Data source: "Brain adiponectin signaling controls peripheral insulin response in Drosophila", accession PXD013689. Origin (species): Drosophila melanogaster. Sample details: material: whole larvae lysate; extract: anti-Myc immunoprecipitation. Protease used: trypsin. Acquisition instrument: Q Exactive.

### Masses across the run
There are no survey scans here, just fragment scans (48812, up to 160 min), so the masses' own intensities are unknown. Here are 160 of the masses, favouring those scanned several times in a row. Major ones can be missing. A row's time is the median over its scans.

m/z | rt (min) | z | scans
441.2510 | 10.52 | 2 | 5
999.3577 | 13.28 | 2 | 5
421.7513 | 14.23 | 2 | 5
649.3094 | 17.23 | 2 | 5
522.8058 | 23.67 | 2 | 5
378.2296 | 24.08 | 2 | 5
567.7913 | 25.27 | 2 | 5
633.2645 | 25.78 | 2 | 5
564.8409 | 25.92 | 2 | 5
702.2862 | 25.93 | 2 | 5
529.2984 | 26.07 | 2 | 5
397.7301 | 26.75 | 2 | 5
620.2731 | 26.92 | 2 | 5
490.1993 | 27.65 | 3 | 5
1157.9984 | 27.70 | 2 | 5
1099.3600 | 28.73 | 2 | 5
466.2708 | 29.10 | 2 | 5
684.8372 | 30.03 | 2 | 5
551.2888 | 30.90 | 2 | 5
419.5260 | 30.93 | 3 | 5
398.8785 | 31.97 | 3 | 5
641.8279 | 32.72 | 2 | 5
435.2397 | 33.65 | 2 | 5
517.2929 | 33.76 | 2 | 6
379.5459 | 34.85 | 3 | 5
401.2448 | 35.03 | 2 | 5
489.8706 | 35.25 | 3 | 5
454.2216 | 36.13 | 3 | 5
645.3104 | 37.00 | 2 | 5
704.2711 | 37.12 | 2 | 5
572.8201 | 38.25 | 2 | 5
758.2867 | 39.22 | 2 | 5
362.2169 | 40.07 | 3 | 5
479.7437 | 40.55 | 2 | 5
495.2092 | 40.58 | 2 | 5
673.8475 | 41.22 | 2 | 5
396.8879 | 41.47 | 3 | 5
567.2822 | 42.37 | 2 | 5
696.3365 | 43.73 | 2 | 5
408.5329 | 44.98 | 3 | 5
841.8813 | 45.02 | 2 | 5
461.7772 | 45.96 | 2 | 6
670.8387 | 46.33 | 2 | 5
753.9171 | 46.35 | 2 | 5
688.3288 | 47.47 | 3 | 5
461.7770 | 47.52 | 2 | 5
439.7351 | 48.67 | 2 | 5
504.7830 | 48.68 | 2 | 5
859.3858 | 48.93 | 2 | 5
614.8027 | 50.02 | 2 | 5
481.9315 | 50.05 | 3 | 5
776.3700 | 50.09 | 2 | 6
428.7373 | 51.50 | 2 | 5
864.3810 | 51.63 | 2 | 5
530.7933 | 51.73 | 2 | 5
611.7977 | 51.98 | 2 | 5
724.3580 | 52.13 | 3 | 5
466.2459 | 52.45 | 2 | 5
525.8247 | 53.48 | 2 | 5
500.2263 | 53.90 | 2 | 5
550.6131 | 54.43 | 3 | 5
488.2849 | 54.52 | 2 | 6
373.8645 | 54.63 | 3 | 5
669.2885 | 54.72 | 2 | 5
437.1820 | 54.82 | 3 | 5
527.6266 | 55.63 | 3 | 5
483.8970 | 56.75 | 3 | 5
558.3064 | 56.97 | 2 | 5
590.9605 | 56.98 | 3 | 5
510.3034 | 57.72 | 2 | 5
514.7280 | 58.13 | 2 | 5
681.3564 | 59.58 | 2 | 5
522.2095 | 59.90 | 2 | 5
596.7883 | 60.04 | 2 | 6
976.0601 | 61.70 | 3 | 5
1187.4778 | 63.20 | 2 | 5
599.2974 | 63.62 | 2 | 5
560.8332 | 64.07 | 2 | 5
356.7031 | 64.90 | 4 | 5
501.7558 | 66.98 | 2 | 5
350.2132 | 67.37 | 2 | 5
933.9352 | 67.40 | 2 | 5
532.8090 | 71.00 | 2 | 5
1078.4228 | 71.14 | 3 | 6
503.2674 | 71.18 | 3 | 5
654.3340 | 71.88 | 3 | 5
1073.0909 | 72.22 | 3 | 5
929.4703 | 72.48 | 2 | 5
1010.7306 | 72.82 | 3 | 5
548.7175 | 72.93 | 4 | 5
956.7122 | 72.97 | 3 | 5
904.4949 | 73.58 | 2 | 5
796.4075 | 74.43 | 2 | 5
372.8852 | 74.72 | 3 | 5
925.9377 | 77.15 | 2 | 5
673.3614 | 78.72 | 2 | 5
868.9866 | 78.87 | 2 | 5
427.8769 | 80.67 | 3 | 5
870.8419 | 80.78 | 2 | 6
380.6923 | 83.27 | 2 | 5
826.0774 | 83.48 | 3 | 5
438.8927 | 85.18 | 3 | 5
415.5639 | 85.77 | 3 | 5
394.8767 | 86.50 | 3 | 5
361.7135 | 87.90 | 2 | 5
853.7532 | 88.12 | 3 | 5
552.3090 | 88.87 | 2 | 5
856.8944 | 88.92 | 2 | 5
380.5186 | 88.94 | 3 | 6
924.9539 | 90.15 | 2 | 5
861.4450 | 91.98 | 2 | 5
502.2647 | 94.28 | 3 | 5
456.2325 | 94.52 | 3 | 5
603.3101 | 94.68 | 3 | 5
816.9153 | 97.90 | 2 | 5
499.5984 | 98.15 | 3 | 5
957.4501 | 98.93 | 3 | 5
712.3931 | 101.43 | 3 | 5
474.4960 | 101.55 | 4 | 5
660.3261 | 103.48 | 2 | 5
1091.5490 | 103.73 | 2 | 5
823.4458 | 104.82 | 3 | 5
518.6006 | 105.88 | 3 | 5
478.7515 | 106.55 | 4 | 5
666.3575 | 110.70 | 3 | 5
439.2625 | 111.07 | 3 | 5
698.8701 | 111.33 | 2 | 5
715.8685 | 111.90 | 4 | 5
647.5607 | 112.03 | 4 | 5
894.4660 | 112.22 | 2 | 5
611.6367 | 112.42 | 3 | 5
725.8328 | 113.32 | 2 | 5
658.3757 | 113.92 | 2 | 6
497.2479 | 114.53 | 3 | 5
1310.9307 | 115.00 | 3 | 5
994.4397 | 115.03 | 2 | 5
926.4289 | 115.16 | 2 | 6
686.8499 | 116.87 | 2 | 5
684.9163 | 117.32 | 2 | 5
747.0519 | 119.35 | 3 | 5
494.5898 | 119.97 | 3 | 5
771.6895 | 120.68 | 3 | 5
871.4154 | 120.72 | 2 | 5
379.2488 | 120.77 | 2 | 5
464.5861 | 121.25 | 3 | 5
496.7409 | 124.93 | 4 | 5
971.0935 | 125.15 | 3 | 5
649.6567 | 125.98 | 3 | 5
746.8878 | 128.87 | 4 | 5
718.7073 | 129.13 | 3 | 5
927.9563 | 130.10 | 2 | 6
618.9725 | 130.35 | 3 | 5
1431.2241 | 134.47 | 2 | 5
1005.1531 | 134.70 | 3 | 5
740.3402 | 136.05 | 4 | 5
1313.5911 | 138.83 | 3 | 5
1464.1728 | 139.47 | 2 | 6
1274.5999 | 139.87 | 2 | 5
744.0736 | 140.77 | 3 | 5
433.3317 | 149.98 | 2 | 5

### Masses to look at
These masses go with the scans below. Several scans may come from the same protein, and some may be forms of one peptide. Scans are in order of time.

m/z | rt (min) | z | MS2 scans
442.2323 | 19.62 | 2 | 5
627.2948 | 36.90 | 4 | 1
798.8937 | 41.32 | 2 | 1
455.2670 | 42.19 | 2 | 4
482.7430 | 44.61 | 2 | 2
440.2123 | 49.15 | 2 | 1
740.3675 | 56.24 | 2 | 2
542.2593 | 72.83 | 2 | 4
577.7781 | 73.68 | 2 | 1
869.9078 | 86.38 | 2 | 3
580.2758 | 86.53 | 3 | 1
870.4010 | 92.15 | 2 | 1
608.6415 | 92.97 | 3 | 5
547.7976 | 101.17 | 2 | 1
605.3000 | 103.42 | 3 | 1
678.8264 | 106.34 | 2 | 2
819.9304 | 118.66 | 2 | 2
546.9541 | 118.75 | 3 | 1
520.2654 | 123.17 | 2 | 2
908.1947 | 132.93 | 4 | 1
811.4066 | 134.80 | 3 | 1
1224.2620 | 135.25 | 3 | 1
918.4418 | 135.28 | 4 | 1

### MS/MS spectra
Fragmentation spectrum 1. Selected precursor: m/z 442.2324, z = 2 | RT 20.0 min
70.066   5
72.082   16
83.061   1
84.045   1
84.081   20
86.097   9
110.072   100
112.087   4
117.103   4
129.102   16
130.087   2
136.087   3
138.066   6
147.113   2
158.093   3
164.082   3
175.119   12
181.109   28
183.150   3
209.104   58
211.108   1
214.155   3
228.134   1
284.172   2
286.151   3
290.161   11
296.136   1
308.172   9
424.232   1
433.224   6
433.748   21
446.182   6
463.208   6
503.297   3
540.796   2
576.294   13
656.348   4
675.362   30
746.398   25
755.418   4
Ions assigned: {"175.119": "y1", "463.208": "y3", "576.294": "y4", "675.362": "y5", "746.398": "y6", "209.104": "b2", "308.172": "b3", "158.093": "y1-17", "286.151": "y2-17", "446.182": "y3-17", "290.161": "b3-18", "181.109": "a2", "433.224": "precursor-18^2", "72.082": "imm. V", "84.045": "imm. Q-17", "86.097": "imm. L/I", "110.072": "imm. H", "112.087": "imm. R-17"}
Putative IDs:
1) HAVIC[Carbamidomethyl]QR: 99%

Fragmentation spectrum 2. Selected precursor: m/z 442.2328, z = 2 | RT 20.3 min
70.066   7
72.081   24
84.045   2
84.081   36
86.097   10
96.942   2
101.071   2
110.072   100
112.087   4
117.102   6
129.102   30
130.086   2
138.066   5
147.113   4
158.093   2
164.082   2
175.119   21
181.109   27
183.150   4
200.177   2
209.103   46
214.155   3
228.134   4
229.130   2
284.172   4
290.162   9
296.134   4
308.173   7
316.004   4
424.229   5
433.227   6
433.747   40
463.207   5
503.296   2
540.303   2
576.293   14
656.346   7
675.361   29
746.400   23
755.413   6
The same precursor as scan 1 and at about the same time. The peaks in common include scan 1's b2, b3, y1, y3, y4, y5 and y6.
Ions assigned: {"175.119": "y1", "463.207": "y3", "576.293": "y4", "675.361": "y5", "746.400": "y6", "209.103": "b2", "308.173": "b3", "158.093": "y1-17", "290.162": "b3-18", "181.109": "a2", "433.227": "precursor-18^2", "72.081": "imm. V", "84.045": "imm. Q-17", "86.097": "imm. L/I", "101.071": "imm. Q", "110.072": "imm. H", "112.087": "imm. R-17"}
Putative IDs:
1) HAVIC[Carbamidomethyl]QR: 99%

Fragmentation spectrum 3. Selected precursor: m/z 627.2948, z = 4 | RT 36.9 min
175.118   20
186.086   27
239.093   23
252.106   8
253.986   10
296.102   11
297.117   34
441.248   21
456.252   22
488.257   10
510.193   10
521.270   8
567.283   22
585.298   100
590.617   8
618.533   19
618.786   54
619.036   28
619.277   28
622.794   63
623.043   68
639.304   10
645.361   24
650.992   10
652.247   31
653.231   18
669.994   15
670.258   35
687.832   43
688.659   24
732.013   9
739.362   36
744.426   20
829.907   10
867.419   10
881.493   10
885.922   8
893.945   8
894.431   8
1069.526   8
Ions assigned: {"175.118": "y1", "488.257": "y4", "739.362": "y7", "867.419": "y8", "639.304": "y12^2", "687.832": "y13^2", "829.907": "y15^2", "893.945": "y16^2", "688.659": "y19^3", "186.086": "b2", "297.117": "b3-17", "622.794": "precursor-18^4", "623.043": "precursor-17^4", "252.106": "internal GGH"}
Putative IDs:
1) QGQEGGYQQRPPGQQQGGHQQGR: 90%

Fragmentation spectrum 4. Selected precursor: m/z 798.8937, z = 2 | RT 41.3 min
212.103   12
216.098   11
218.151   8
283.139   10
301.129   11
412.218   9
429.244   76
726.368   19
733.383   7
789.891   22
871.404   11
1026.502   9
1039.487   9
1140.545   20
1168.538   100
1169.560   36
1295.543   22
Ions assigned: {"218.151": "y2", "429.244": "y4", "726.368": "y7", "733.383": "y15^2", "871.404": "b9", "1039.487": "b11", "1168.538": "b12", "412.218": "y4-17", "1140.545": "a12", "789.891": "precursor-18^2", "212.103": "internal PN", "283.139": "internal PNA"}
Putative IDs:
1) MPGSRPSSAPAEPNAK: 90%

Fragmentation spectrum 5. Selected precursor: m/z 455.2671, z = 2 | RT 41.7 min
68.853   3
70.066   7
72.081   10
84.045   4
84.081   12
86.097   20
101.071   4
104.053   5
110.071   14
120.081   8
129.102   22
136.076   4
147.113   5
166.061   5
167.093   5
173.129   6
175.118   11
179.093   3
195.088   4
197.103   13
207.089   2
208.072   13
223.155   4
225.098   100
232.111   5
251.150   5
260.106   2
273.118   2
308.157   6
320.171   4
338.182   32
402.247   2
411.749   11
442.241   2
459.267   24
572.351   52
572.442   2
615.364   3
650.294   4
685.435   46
Ions assigned: {"175.118": "y1", "402.247": "y4", "459.267": "y5", "572.351": "y6", "685.435": "y7", "411.749": "y8^2", "225.098": "b2", "338.182": "b3", "442.241": "y5-17", "207.089": "b2-18", "320.171": "b3-18", "197.103": "a2", "223.155": "internal HI-28", "251.150": "internal HI", "72.081": "imm. V", "86.097": "imm. L/I", "110.071": "imm. H"}
Putative IDs:
1) SHIIGAGVR: 99%

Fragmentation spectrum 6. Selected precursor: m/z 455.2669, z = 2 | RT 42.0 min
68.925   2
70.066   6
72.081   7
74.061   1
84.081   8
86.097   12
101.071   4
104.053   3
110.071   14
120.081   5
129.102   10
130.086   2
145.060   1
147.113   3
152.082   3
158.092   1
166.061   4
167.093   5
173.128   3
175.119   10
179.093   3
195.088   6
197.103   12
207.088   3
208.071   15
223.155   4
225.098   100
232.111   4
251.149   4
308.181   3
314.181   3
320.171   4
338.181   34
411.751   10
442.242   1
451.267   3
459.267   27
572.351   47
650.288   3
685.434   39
Same precursor as scan 5 and at about the same time. Shared peaks include scan 5's b2, b3, y1, y5, y6, y7 and y8^2.
Ions assigned: {"175.119": "y1", "459.267": "y5", "572.351": "y6", "685.434": "y7", "411.751": "y8^2", "225.098": "b2", "338.181": "b3", "451.267": "b4", "158.092": "y1-17", "314.181": "y3-17", "442.242": "y5-17", "207.088": "b2-18", "320.171": "b3-18", "197.103": "a2", "223.155": "internal HI-28", "251.149": "internal HI", "72.081": "imm. V", "86.097": "imm. L/I", "110.071": "imm. H"}
Putative IDs:
1) SHIIGAGVR: 99%

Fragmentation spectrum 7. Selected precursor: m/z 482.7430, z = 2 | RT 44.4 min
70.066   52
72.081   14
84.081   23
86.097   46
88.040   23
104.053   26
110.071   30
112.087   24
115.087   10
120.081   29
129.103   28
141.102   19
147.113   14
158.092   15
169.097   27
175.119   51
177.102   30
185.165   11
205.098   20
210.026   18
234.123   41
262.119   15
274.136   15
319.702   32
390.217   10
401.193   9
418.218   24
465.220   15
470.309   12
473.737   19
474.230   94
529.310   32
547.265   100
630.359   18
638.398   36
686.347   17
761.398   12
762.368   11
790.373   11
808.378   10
Ions assigned: {"175.119": "y1", "547.265": "y5", "274.136": "y5^2", "262.119": "b2", "418.218": "b3", "790.373": "b7", "158.092": "y1-17", "686.347": "y6-17", "401.193": "b3-17", "234.123": "a2", "762.368": "a7", "473.737": "precursor-18^2", "474.230": "precursor-17^2", "70.066": "imm. P", "104.053": "imm. M", "112.087": "imm. R-17", "120.081": "imm. F"}
Putative IDs:
1) NFRPGSMR: 65%

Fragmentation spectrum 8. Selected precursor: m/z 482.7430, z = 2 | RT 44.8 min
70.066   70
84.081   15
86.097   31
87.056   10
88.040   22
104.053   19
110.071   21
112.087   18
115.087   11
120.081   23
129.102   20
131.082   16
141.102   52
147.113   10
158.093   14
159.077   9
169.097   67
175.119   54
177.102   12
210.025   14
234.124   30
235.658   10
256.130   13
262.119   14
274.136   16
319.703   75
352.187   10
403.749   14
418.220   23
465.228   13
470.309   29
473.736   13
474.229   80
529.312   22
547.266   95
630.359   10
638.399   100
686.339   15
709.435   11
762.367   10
Ions assigned: {"175.119": "y1", "547.266": "y5", "274.136": "y5^2", "352.187": "y6^2", "262.119": "b2", "418.220": "b3", "158.093": "y1-17", "686.339": "y6-17", "87.056": "a1", "234.124": "a2", "473.736": "precursor-18^2", "474.229": "precursor-17^2", "70.066": "imm. P", "104.053": "imm. M", "112.087": "imm. R-17", "120.081": "imm. F"}
Putative IDs:
1) NFRPGSMR: 85%

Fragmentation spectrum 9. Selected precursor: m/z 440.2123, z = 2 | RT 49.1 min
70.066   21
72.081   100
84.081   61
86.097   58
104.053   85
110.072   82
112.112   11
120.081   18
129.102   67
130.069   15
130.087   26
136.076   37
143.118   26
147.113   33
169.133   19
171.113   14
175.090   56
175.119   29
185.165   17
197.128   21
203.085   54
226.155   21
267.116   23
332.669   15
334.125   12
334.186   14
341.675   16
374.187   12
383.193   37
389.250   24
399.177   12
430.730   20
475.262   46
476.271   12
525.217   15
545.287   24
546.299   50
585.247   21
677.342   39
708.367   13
Ions assigned: {"175.119": "y1", "475.262": "y5", "546.299": "y6", "677.342": "y7", "203.085": "b2", "334.125": "b3", "175.090": "a2", "72.081": "imm. V", "104.053": "imm. M"}
Putative IDs:
1) MAMAGVGSR: 95%

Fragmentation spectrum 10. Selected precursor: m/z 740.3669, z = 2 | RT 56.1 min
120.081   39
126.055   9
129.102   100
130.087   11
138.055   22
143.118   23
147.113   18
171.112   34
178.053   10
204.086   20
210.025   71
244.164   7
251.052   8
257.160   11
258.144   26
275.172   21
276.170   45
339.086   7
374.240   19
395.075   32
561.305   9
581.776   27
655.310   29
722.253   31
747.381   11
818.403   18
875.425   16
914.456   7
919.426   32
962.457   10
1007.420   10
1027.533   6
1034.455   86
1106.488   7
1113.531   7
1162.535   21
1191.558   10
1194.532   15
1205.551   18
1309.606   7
Ions assigned: {"147.113": "y1", "275.172": "y2", "374.240": "y3", "747.381": "y6", "919.426": "y8", "1034.455": "y9", "1162.535": "y10", "581.776": "y10^2", "1309.606": "y11", "655.310": "y11^2", "171.112": "b2", "561.305": "b5", "1007.420": "b9", "1106.488": "b10", "1205.551": "b11", "129.102": "y1-18", "130.087": "y1-17", "257.160": "y2-18", "258.144": "y2-17", "143.118": "a2", "276.170": "internal FK", "120.081": "imm. F"}
Putative IDs:
1) AVFKN[Deamidated]GDC[Carbamidomethyl]NVVQK: 99%

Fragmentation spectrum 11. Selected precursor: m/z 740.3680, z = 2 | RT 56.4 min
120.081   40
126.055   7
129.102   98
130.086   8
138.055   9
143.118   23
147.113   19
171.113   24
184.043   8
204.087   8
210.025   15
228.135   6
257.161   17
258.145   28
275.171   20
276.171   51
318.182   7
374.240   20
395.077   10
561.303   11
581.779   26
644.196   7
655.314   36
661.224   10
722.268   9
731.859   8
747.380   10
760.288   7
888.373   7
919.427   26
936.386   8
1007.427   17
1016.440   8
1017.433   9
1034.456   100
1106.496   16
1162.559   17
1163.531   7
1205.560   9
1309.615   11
The same precursor as scan 10 and at about the same time. Shared peaks include that scan's y3, y6, y8, y9, y10, y10^2, y11 and y11^2.
Ions assigned: {"147.113": "y1", "275.171": "y2", "374.240": "y3", "747.380": "y6", "919.427": "y8", "1034.456": "y9", "1162.559": "y10", "581.779": "y10^2", "1309.615": "y11", "655.314": "y11^2", "171.113": "b2", "318.182": "b3", "561.303": "b5", "1007.427": "b9", "1106.496": "b10", "1205.560": "b11", "129.102": "y1-18", "130.086": "y1-17", "257.161": "y2-18", "258.145": "y2-17", "1016.440": "y9-18", "1017.433": "y9-17", "143.118": "a2", "731.859": "precursor-17^2", "228.135": "internal VQ", "276.171": "internal FK", "120.081": "imm. F"}
Putative IDs:
1) AVFKN[Deamidated]GDC[Carbamidomethyl]NVVQK: 99%

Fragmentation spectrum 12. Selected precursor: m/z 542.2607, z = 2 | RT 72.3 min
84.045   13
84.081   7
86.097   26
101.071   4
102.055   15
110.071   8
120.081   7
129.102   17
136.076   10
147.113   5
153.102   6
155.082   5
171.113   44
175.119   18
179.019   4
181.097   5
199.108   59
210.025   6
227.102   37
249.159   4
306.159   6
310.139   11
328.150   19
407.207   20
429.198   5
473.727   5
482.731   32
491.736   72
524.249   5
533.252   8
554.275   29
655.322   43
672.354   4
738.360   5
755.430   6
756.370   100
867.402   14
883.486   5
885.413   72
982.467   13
Ions assigned: {"175.119": "y1", "306.159": "y2", "407.207": "y3", "554.275": "y4", "655.322": "y5", "756.370": "y6", "885.413": "y7", "982.467": "y8", "491.736": "y8^2", "199.108": "b2", "328.150": "b3", "429.198": "b4", "738.360": "y6-18", "867.402": "y7-18", "482.731": "y8-18^2", "181.097": "b2-18", "310.139": "b3-18", "171.113": "a2", "533.252": "precursor-18^2", "227.102": "internal PE", "84.045": "imm. E-18", "102.055": "imm. E", "120.081": "imm. F"}
Putative IDs:
1) TPETTFTMR: 99%

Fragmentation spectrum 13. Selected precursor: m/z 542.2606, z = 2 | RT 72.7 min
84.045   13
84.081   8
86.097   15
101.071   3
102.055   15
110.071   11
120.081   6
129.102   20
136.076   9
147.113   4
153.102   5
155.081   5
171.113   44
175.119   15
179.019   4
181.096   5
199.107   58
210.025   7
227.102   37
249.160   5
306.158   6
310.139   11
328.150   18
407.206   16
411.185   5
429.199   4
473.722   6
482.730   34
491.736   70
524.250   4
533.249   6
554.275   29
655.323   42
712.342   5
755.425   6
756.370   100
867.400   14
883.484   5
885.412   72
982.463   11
Same precursor as scan 12 and at about the same time. The peaks in common include that scan's y2, y3, y4, y5, y6, y7, y8 and y8^2.
Ions assigned: {"175.119": "y1", "306.158": "y2", "407.206": "y3", "554.275": "y4", "655.323": "y5", "756.370": "y6", "885.412": "y7", "982.463": "y8", "491.736": "y8^2", "199.107": "b2", "328.150": "b3", "429.199": "b4", "867.400": "y7-18", "482.730": "y8-18^2", "181.096": "b2-18", "310.139": "b3-18", "411.185": "b4-18", "171.113": "a2", "533.249": "precursor-18^2", "227.102": "internal PE", "84.045": "imm. E-18", "102.055": "imm. E", "120.081": "imm. F"}
Putative IDs:
1) TPETTFTMR: 99%

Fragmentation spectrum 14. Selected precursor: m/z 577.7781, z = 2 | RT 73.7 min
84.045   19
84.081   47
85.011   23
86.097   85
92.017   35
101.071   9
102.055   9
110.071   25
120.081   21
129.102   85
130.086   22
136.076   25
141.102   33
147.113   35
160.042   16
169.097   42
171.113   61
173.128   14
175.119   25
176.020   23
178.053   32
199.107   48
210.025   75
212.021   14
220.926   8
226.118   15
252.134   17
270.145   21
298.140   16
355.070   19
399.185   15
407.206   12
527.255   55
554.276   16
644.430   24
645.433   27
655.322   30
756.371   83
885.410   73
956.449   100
Ions assigned: {"175.119": "y1", "407.206": "y3", "554.276": "y4", "655.322": "y5", "756.371": "y6", "885.410": "y7", "956.449": "y8", "527.255": "y9^2", "199.107": "b2", "270.145": "b3", "399.185": "b4", "252.134": "b3-18", "171.113": "a2", "141.102": "internal PA-28", "169.097": "internal PA", "298.140": "internal PAE", "84.045": "imm. E-18", "102.055": "imm. E", "120.081": "imm. F"}
Putative IDs:
1) TPAETTFTMR: 99%

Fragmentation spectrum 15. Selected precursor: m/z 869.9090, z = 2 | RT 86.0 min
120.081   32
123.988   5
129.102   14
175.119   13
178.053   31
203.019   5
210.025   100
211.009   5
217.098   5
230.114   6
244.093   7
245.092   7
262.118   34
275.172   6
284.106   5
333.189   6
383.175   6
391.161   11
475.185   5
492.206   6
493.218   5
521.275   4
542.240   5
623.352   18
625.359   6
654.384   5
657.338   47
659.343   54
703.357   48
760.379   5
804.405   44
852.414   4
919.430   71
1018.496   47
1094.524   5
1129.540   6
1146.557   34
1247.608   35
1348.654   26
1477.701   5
Ions assigned: {"175.119": "y1", "333.189": "y3", "493.218": "y4", "703.357": "y6", "804.405": "y7", "919.430": "y8", "1018.496": "y9", "1146.557": "y10", "1247.608": "y11", "1348.654": "y12", "1477.701": "y13", "262.118": "b2", "391.161": "b3", "492.206": "b4", "1129.540": "y10-17", "245.092": "b2-17", "475.185": "b4-17", "230.114": "internal TQ", "244.093": "internal NE", "120.081": "imm. F"}
Putative IDs:
1) FNETTQVDTPLC[Carbamidomethyl]SAR: 99%

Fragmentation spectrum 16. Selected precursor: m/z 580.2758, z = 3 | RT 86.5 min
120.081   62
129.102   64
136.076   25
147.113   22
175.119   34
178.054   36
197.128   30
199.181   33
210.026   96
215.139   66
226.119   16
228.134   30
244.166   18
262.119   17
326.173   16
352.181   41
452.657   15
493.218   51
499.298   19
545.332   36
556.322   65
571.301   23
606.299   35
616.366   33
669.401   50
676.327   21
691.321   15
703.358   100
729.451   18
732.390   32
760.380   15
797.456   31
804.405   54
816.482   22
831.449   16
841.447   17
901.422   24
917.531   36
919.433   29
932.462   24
The same neutral mass as scan 15, at another charge and at about the same time. The peaks in common include that scan's b2, y1, y4, y6, y7 and y8.
Ions assigned: {"175.119": "y1", "493.218": "y4", "606.299": "y5", "703.358": "y6", "352.181": "y6^2", "804.405": "y7", "919.433": "y8", "262.119": "b2", "901.422": "y8-18", "120.081": "imm. F"}
Putative IDs:
1) FNETTQVDTPLC[Carbamidomethyl]SAR: 99%

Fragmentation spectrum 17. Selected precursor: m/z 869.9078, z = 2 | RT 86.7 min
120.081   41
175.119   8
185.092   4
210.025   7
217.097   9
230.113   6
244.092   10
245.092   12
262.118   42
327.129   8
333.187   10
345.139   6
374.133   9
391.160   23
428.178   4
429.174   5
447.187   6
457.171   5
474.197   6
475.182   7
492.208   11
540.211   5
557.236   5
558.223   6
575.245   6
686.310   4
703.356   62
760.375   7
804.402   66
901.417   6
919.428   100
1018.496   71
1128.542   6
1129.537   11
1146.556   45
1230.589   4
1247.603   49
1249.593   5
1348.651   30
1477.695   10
The same precursor as scan 15. The peaks in common include that scan's y6, y7, y8, y9, y10, y11, y12 and y13.
Ions assigned: {"175.119": "y1", "333.187": "y3", "703.356": "y6", "804.402": "y7", "919.428": "y8", "1018.496": "y9", "1146.556": "y10", "1247.603": "y11", "1348.651": "y12", "1477.695": "y13", "262.118": "b2", "391.160": "b3", "492.208": "b4", "901.417": "y8-18", "1128.542": "y10-18", "1129.537": "y10-17", "245.092": "b2-17", "374.133": "b3-17", "474.197": "b4-18", "475.182": "b4-17", "575.245": "b5-18", "230.113": "internal TQ", "244.092": "internal NE", "327.129": "internal NET-18", "345.139": "internal NET", "120.081": "imm. F"}
Putative IDs:
1) FNETTQVDTPLC[Carbamidomethyl]SAR: 99%

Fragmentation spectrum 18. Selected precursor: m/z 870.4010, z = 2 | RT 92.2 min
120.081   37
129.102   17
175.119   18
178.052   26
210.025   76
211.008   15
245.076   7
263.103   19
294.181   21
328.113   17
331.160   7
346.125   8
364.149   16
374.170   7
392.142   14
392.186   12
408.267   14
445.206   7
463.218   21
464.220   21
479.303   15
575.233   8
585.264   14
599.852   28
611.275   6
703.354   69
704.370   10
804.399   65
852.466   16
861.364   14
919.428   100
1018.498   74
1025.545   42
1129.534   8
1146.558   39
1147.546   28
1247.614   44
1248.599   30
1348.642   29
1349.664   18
Relative to scan 16, the neutral mass is about 0.98 Da heavier. Shared peaks include that scan's y1, y6, y7 and y8. Shifted by that mass: scan 16's b2 to 263.103.
Ions assigned: {"175.119": "y1", "703.354": "y6", "804.399": "y7", "919.428": "y8", "1018.498": "y9", "1146.558": "y10", "1247.614": "y11", "1348.642": "y12", "263.103": "b2", "392.142": "b3", "1129.534": "y10-17", "364.149": "a3", "245.076": "internal N[Deamidated]E", "328.113": "internal N[Deamidated]ET-18", "331.160": "internal TTQ", "346.125": "internal N[Deamidated]ET", "120.081": "imm. F"}
Putative IDs:
1) FN[Deamidated]ETTQVDTPLC[Carbamidomethyl]SAR: 98%

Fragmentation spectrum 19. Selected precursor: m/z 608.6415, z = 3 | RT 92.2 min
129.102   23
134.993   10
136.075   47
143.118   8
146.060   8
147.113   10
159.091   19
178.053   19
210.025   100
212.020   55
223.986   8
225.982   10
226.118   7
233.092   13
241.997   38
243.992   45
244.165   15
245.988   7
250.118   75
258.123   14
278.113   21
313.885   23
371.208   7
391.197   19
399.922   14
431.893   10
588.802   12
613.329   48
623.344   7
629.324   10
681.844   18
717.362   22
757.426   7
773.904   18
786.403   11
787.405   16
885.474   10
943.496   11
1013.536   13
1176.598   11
Ions assigned: {"147.113": "y1", "623.344": "y5", "786.403": "y6", "885.474": "y7", "1013.536": "y9", "129.102": "y1-18", "143.118": "a2", "136.075": "imm. Y", "787.405": "y6+i"}
Putative IDs:
1) GISHTPSQ[Deamidated]AGVYYEALK picked at isotope +2: 70%
2) GISHTPSQAGVYYEALK picked at isotope +3: 5%
Either deamidation, or the instrument picked a heavier isotope.

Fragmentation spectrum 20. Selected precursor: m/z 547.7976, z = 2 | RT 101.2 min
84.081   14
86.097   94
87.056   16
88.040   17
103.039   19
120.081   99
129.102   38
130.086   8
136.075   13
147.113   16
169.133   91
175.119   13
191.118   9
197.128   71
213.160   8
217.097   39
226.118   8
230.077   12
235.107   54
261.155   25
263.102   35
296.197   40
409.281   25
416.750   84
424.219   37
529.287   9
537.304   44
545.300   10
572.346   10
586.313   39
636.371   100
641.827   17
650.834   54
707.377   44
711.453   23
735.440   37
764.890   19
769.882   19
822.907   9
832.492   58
Ions assigned: {"147.113": "y1", "261.155": "y2", "424.219": "y3", "537.304": "y4", "636.371": "y5", "735.440": "y6", "832.492": "y7", "416.750": "y7^2", "263.102": "b2", "129.102": "y1-18", "130.086": "y1-17", "235.107": "a2", "169.133": "internal PV-28", "197.128": "internal PV", "213.160": "internal VL", "296.197": "internal PVV", "409.281": "internal PVVL", "572.346": "internal PVVLY", "84.081": "imm. K-17", "86.097": "imm. L/I", "87.056": "imm. N", "88.040": "imm. D", "120.081": "imm. F", "136.075": "imm. Y"}
Putative IDs:
1) FDPVVLYNK: 99%

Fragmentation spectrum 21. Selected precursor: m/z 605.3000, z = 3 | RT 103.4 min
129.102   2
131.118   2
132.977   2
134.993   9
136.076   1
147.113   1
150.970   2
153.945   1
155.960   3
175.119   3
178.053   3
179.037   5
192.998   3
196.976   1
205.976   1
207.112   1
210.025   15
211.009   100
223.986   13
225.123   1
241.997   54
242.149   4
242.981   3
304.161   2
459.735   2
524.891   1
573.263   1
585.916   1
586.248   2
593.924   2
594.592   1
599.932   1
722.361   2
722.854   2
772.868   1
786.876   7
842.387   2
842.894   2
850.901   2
Ions assigned: {"175.119": "y1", "722.361": "y12^2", "786.876": "y13^2", "850.901": "y14^2", "242.149": "b2", "842.387": "y14-17^2", "225.123": "b2-17", "842.894": "y14-17^2+i"}
Putative IDs:
1) IQEGFRTPETTFTMR: 90%

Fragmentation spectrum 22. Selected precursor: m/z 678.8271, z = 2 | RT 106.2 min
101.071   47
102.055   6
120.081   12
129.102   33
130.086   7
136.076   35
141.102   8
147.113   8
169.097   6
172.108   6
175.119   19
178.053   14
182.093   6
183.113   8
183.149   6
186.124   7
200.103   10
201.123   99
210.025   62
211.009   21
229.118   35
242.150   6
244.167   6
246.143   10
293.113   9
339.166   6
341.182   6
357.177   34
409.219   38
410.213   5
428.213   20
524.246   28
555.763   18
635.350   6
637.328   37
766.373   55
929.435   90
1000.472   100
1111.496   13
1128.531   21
Ions assigned: {"175.119": "y1", "409.219": "y3", "524.246": "y4", "637.328": "y5", "766.373": "y6", "929.435": "y7", "1000.472": "y8", "1128.531": "y9", "229.118": "b2", "357.177": "b3", "428.213": "b4", "1111.496": "b9", "555.763": "y9-18^2", "339.166": "b3-18", "201.123": "a2", "172.108": "internal QA-28", "200.103": "internal QA", "242.150": "internal LQ", "293.113": "internal YE", "101.071": "imm. Q", "102.055": "imm. E", "136.076": "imm. Y"}
Putative IDs:
1) DLQAYEIDYAR: 99%

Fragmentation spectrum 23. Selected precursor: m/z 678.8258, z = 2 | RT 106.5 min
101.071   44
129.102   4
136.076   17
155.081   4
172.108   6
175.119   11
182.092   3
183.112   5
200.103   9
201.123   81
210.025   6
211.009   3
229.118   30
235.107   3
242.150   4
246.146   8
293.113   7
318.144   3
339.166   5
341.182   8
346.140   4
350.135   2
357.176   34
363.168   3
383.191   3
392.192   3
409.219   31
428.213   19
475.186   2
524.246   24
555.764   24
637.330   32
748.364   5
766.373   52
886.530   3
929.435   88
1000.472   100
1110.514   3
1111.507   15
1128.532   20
The same precursor as scan 22 and at about the same time. Shared peaks include scan 22's y1, y3, y4, y5, y6, y7, y8 and y9.
Ions assigned: {"175.119": "y1", "409.219": "y3", "524.246": "y4", "637.330": "y5", "766.373": "y6", "929.435": "y7", "1000.472": "y8", "1128.532": "y9", "229.118": "b2", "357.176": "b3", "428.213": "b4", "392.192": "y3-17", "748.364": "y6-18", "1110.514": "y9-18", "555.764": "y9-18^2", "339.166": "b3-18", "201.123": "a2", "172.108": "internal QA-28", "200.103": "internal QA", "235.107": "internal AY", "242.150": "internal LQ", "293.113": "internal YE", "350.135": "internal DYA", "363.168": "internal QAY", "101.071": "imm. Q", "136.076": "imm. Y"}
Putative IDs:
1) DLQAYEIDYAR: 99%

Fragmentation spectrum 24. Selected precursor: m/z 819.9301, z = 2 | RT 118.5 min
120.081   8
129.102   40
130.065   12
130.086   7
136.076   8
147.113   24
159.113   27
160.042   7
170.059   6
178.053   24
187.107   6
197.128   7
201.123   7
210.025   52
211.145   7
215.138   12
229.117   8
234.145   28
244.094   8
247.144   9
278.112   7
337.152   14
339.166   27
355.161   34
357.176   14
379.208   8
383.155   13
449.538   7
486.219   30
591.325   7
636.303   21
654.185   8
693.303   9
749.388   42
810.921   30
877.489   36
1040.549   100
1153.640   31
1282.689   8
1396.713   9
Ions assigned: {"379.208": "y3", "636.303": "y5", "749.388": "y6", "877.489": "y7", "1040.549": "y8", "1153.640": "y9", "1282.689": "y10", "1396.713": "y11", "357.176": "b3", "486.219": "b4", "339.166": "b3-18", "215.138": "a2", "810.921": "precursor-18^2", "244.094": "internal NE", "120.081": "imm. F", "136.076": "imm. Y"}
Putative IDs:
1) ELNEIYKIQEGFR: 99%

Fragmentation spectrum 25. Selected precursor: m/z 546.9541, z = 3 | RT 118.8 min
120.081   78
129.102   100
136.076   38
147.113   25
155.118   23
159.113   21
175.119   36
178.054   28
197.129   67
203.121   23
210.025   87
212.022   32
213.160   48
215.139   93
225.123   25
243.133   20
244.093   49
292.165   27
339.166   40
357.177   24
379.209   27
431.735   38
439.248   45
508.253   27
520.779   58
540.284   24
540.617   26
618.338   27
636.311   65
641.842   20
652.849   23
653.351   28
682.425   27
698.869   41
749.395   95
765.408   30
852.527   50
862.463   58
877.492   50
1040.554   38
Same neutral mass as scan 24, in a different charge state and at about the same time. Recurring here: that scan's b3, y3, y5, y6, y7 and y8.
Ions assigned: {"175.119": "y1", "379.209": "y3", "508.253": "y4", "636.311": "y5", "749.395": "y6", "877.492": "y7", "439.248": "y7^2", "1040.554": "y8", "520.779": "y8^2", "641.842": "y10^2", "698.869": "y11^2", "243.133": "b2", "357.177": "b3", "225.123": "b2-18", "339.166": "b3-18", "215.139": "a2", "244.093": "internal NE", "292.165": "internal YK", "120.081": "imm. F", "136.076": "imm. Y"}
Putative IDs:
1) ELNEIYKIQEGFR: 99%

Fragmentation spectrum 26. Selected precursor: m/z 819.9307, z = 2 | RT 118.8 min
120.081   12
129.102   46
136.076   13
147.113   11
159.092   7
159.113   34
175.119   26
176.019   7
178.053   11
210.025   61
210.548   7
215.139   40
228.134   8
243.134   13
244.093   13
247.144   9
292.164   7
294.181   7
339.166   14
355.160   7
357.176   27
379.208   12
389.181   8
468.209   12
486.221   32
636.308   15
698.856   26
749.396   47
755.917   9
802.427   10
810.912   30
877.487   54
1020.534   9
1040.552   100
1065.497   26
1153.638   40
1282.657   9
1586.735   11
Same precursor as scan 24 and at about the same time. Shared peaks include scan 24's b3, b4, y3, y5, y6, y7, y8 and y9.
Ions assigned: {"175.119": "y1", "379.208": "y3", "636.308": "y5", "749.396": "y6", "877.487": "y7", "1040.552": "y8", "1153.638": "y9", "698.856": "y11^2", "243.134": "b2", "357.176": "b3", "486.221": "b4", "339.166": "b3-18", "468.209": "b4-18", "215.139": "a2", "810.912": "precursor-18^2", "228.134": "internal LN", "244.093": "internal NE", "292.164": "internal YK", "120.081": "imm. F", "136.076": "imm. Y"}
Putative IDs:
1) ELNEIYKIQEGFR: 99%

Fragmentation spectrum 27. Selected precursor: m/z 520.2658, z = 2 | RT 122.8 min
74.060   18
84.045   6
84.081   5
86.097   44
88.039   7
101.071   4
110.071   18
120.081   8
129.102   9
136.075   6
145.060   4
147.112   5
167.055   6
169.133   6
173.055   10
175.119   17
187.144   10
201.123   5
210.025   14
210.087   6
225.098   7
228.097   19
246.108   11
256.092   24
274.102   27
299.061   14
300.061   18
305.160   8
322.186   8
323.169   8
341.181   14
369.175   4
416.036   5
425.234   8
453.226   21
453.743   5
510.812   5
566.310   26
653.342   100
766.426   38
Ions assigned: {"175.119": "y1", "322.186": "y2", "453.226": "y3", "566.310": "y4", "653.342": "y5", "766.426": "y6", "173.055": "b2", "274.102": "b3", "305.160": "y2-17", "425.234": "y7-18^2", "453.743": "y8-18^2", "256.092": "b3-18", "369.175": "b4-18", "88.039": "a1", "145.060": "a2", "246.108": "a3", "201.123": "internal LS", "74.060": "imm. T", "86.097": "imm. L/I", "120.081": "imm. F"}
Putative IDs:
1) DGTLSLMFR: 99%

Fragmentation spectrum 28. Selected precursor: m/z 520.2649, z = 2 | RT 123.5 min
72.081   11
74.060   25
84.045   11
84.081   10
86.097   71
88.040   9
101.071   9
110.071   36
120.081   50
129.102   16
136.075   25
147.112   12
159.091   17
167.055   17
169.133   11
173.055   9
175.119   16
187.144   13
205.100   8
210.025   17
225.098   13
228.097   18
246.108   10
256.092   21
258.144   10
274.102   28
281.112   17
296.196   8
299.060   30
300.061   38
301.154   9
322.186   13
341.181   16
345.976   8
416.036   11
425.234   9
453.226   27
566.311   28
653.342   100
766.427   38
Same precursor as scan 27. Recurring here: scan 27's b2, b3, y1, y2, y3, y4, y5 and y6.
Ions assigned: {"175.119": "y1", "322.186": "y2", "453.226": "y3", "566.311": "y4", "653.342": "y5", "766.427": "y6", "173.055": "b2", "274.102": "b3", "425.234": "y7-18^2", "256.092": "b3-18", "88.040": "a1", "246.108": "a3", "74.060": "imm. T", "86.097": "imm. L/I", "120.081": "imm. F"}
Putative IDs:
1) DGTLSLMFR: 99%

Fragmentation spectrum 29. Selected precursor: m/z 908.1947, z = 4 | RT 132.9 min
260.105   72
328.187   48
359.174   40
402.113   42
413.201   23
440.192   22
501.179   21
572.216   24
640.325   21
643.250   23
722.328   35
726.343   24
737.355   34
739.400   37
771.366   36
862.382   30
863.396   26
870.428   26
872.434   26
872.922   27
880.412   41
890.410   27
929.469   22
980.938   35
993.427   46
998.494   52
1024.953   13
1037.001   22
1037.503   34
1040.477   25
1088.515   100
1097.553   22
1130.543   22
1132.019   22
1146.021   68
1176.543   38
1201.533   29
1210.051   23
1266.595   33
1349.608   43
Ions assigned: {"863.396": "y7", "1349.608": "y12", "1088.515": "y20^2", "1146.021": "y21^2", "1210.051": "y22^2", "1266.595": "y23^2", "260.105": "b2", "359.174": "b3", "771.366": "b7", "870.428": "b8", "998.494": "b9", "1097.553": "b10", "980.938": "y18-17^2", "1201.533": "y22-17^2", "413.201": "internal PLSD", "640.325": "internal PLSDVQ"}
Putative IDs:
1) MQVPLSDVQVLQDPTDAETLVGGDKEETFAHMK picked at isotope +1: 90%

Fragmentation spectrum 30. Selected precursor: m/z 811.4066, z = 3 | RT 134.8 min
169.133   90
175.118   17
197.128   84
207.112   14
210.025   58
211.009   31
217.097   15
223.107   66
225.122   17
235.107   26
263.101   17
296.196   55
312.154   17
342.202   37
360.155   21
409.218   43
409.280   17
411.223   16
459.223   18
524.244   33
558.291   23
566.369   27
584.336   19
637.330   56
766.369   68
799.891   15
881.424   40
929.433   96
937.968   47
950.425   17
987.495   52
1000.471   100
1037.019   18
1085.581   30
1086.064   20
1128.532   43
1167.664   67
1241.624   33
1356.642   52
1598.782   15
Against scan 22, the neutral mass is about 1075.56 Da heavier. Shared peaks include scan 22's y1, y3, y4, y5, y6, y7, y8 and y9.
Ions assigned: {"175.118": "y1", "409.218": "y3", "524.244": "y4", "637.330": "y5", "766.369": "y6", "929.433": "y7", "1000.471": "y8", "1128.532": "y9", "1241.624": "y10", "1356.642": "y11", "1598.782": "y13", "799.891": "y13^2", "881.424": "y14^2", "937.968": "y15^2", "987.495": "y16^2", "263.101": "b2", "360.155": "b3", "459.223": "b4", "558.291": "b5", "235.107": "a2", "169.133": "internal PV-28", "197.128": "internal PV", "296.196": "internal PVV", "312.154": "internal DPV", "409.280": "internal PVVL", "411.223": "internal DPVV"}
Putative IDs:
1) FDPVVLYNKDLQAYEIDYAR: 99%

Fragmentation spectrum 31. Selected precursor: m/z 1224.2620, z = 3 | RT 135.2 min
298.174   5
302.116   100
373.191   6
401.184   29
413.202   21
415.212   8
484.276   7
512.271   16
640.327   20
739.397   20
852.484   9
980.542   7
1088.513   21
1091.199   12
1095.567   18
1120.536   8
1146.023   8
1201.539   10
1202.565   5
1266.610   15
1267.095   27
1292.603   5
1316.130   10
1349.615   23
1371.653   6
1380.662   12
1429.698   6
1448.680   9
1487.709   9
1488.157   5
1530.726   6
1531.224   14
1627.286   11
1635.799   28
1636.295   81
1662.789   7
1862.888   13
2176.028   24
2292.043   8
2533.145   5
Ions assigned: {"415.212": "y3", "1120.536": "y9", "1292.603": "y11", "1349.615": "y12", "1448.680": "y13", "1662.789": "y15", "1862.888": "y17", "2176.028": "y20", "1088.513": "y20^2", "1146.023": "y21^2", "1266.610": "y23^2", "1316.130": "y24^2", "1429.698": "y26^2", "1530.726": "y28^2", "1635.799": "y30^2", "302.116": "b2", "401.184": "b3", "1201.539": "y22-17^2", "1371.653": "y25-17^2", "1627.286": "y30-17^2", "373.191": "a3", "298.174": "internal PLS", "413.202": "internal PLSD", "512.271": "internal PLSDV", "640.327": "internal PLSDVQ", "1531.224": "y28^2+i", "1636.295": "y30^2+i"}
Putative IDs:
1) [Acetyl]-MQVPLSDVQVLQDPTDAETLVGGDKEETFAHMK: 90%

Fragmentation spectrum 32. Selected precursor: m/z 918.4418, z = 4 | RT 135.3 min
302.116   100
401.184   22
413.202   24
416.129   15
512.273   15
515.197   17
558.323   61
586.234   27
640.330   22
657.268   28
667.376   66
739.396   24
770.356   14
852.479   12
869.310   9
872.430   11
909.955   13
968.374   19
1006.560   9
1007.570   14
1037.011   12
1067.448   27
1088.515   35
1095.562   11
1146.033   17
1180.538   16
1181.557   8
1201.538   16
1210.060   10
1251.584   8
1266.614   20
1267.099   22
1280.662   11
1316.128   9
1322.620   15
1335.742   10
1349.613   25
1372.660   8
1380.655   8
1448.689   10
Same neutral mass as scan 31, at another charge and at about the same time. Shared peaks include that scan's b2, b3, y12, y13, y20^2, y21^2, y23^2 and y24^2.
Ions assigned: {"1349.613": "y12", "1448.689": "y13", "1088.515": "y20^2", "1146.033": "y21^2", "1210.060": "y22^2", "1266.614": "y23^2", "1316.128": "y24^2", "302.116": "b2", "401.184": "b3", "1201.538": "y22-17^2", "413.202": "internal PLSD", "512.273": "internal PLSDV", "640.330": "internal PLSDVQ"}
Putative IDs:
1) [Acetyl]-MQVPLSDVQVLQDPTDAETLVGGDKEETFAHMK: 90%

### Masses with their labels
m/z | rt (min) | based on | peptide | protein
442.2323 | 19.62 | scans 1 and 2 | HAVIC[Carbamidomethyl]QR | Irk2-RB
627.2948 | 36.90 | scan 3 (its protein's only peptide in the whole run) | QGQEGGYQQRPPGQQQGGHQQGR | AGO2 (rests on one peptide)
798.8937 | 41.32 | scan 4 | MPGSRPSSAPAEPNAK | SNF4Agamma
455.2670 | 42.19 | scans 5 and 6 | SHIIGAGVR | Irk2-RB
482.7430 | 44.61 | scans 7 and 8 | NFRPGSMR | Irk2-RB
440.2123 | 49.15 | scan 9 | MAMAGVGSR | SNF4Agamma
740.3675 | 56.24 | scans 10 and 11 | AVFKN[Deamidated]GDC[Carbamidomethyl]NVVQK | Irk2-RB
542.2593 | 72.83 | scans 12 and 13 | TPETTFTMR | Irk2-RB
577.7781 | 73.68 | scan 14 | TPAETTFTMR | a variant or close relative of Irk2-RB
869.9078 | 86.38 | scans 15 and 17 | FNETTQVDTPLC[Carbamidomethyl]SAR | Irk2-RB
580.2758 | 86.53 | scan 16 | FNETTQVDTPLC[Carbamidomethyl]SAR | Irk2-RB
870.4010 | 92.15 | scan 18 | FN[Deamidated]ETTQVDTPLC[Carbamidomethyl]SAR | Irk2-RB
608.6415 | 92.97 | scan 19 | GISHTPSQ[Deamidated]AGVYYEALK picked at isotope +2 (uncertain) | Irk2-RB, if the peptide is right
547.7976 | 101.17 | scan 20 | FDPVVLYNK | Irk2-RB
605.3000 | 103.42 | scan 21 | IQEGFRTPETTFTMR | Irk2-RB
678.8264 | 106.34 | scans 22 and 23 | DLQAYEIDYAR | Irk2-RB
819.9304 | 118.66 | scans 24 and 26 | ELNEIYKIQEGFR | Irk2-RB
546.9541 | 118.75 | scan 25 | ELNEIYKIQEGFR | Irk2-RB
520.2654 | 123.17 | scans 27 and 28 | DGTLSLMFR | Irk2-RB
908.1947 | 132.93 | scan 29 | MQVPLSDVQVLQDPTDAETLVGGDKEETFAHMK picked at isotope +1 | Irk2-RB
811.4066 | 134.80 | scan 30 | FDPVVLYNKDLQAYEIDYAR | Irk2-RB
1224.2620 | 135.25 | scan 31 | [Acetyl]-MQVPLSDVQVLQDPTDAETLVGGDKEETFAHMK | Irk2-RB
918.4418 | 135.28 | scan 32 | [Acetyl]-MQVPLSDVQVLQDPTDAETLVGGDKEETFAHMK | Irk2-RB

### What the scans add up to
- Scans 1, 2, 5, 6, 8, 10, 11, 12, 13, 14, 15, 16, 17, 18, 20, 21, 22, 23, 24, 25, 26, 27, 28, 29, 30, 31 and 32: 14 peptides of FI04664p (Irk2-RB, C4IY03) or of its close relatives. Scans 7 and 19 may belong here too.
- Scans 4 and 9: 2 peptides of LD22662p (SNF4Agamma, Q9VDD2). These scans cover residues 565-580 and 642-650 of its 1400 residues.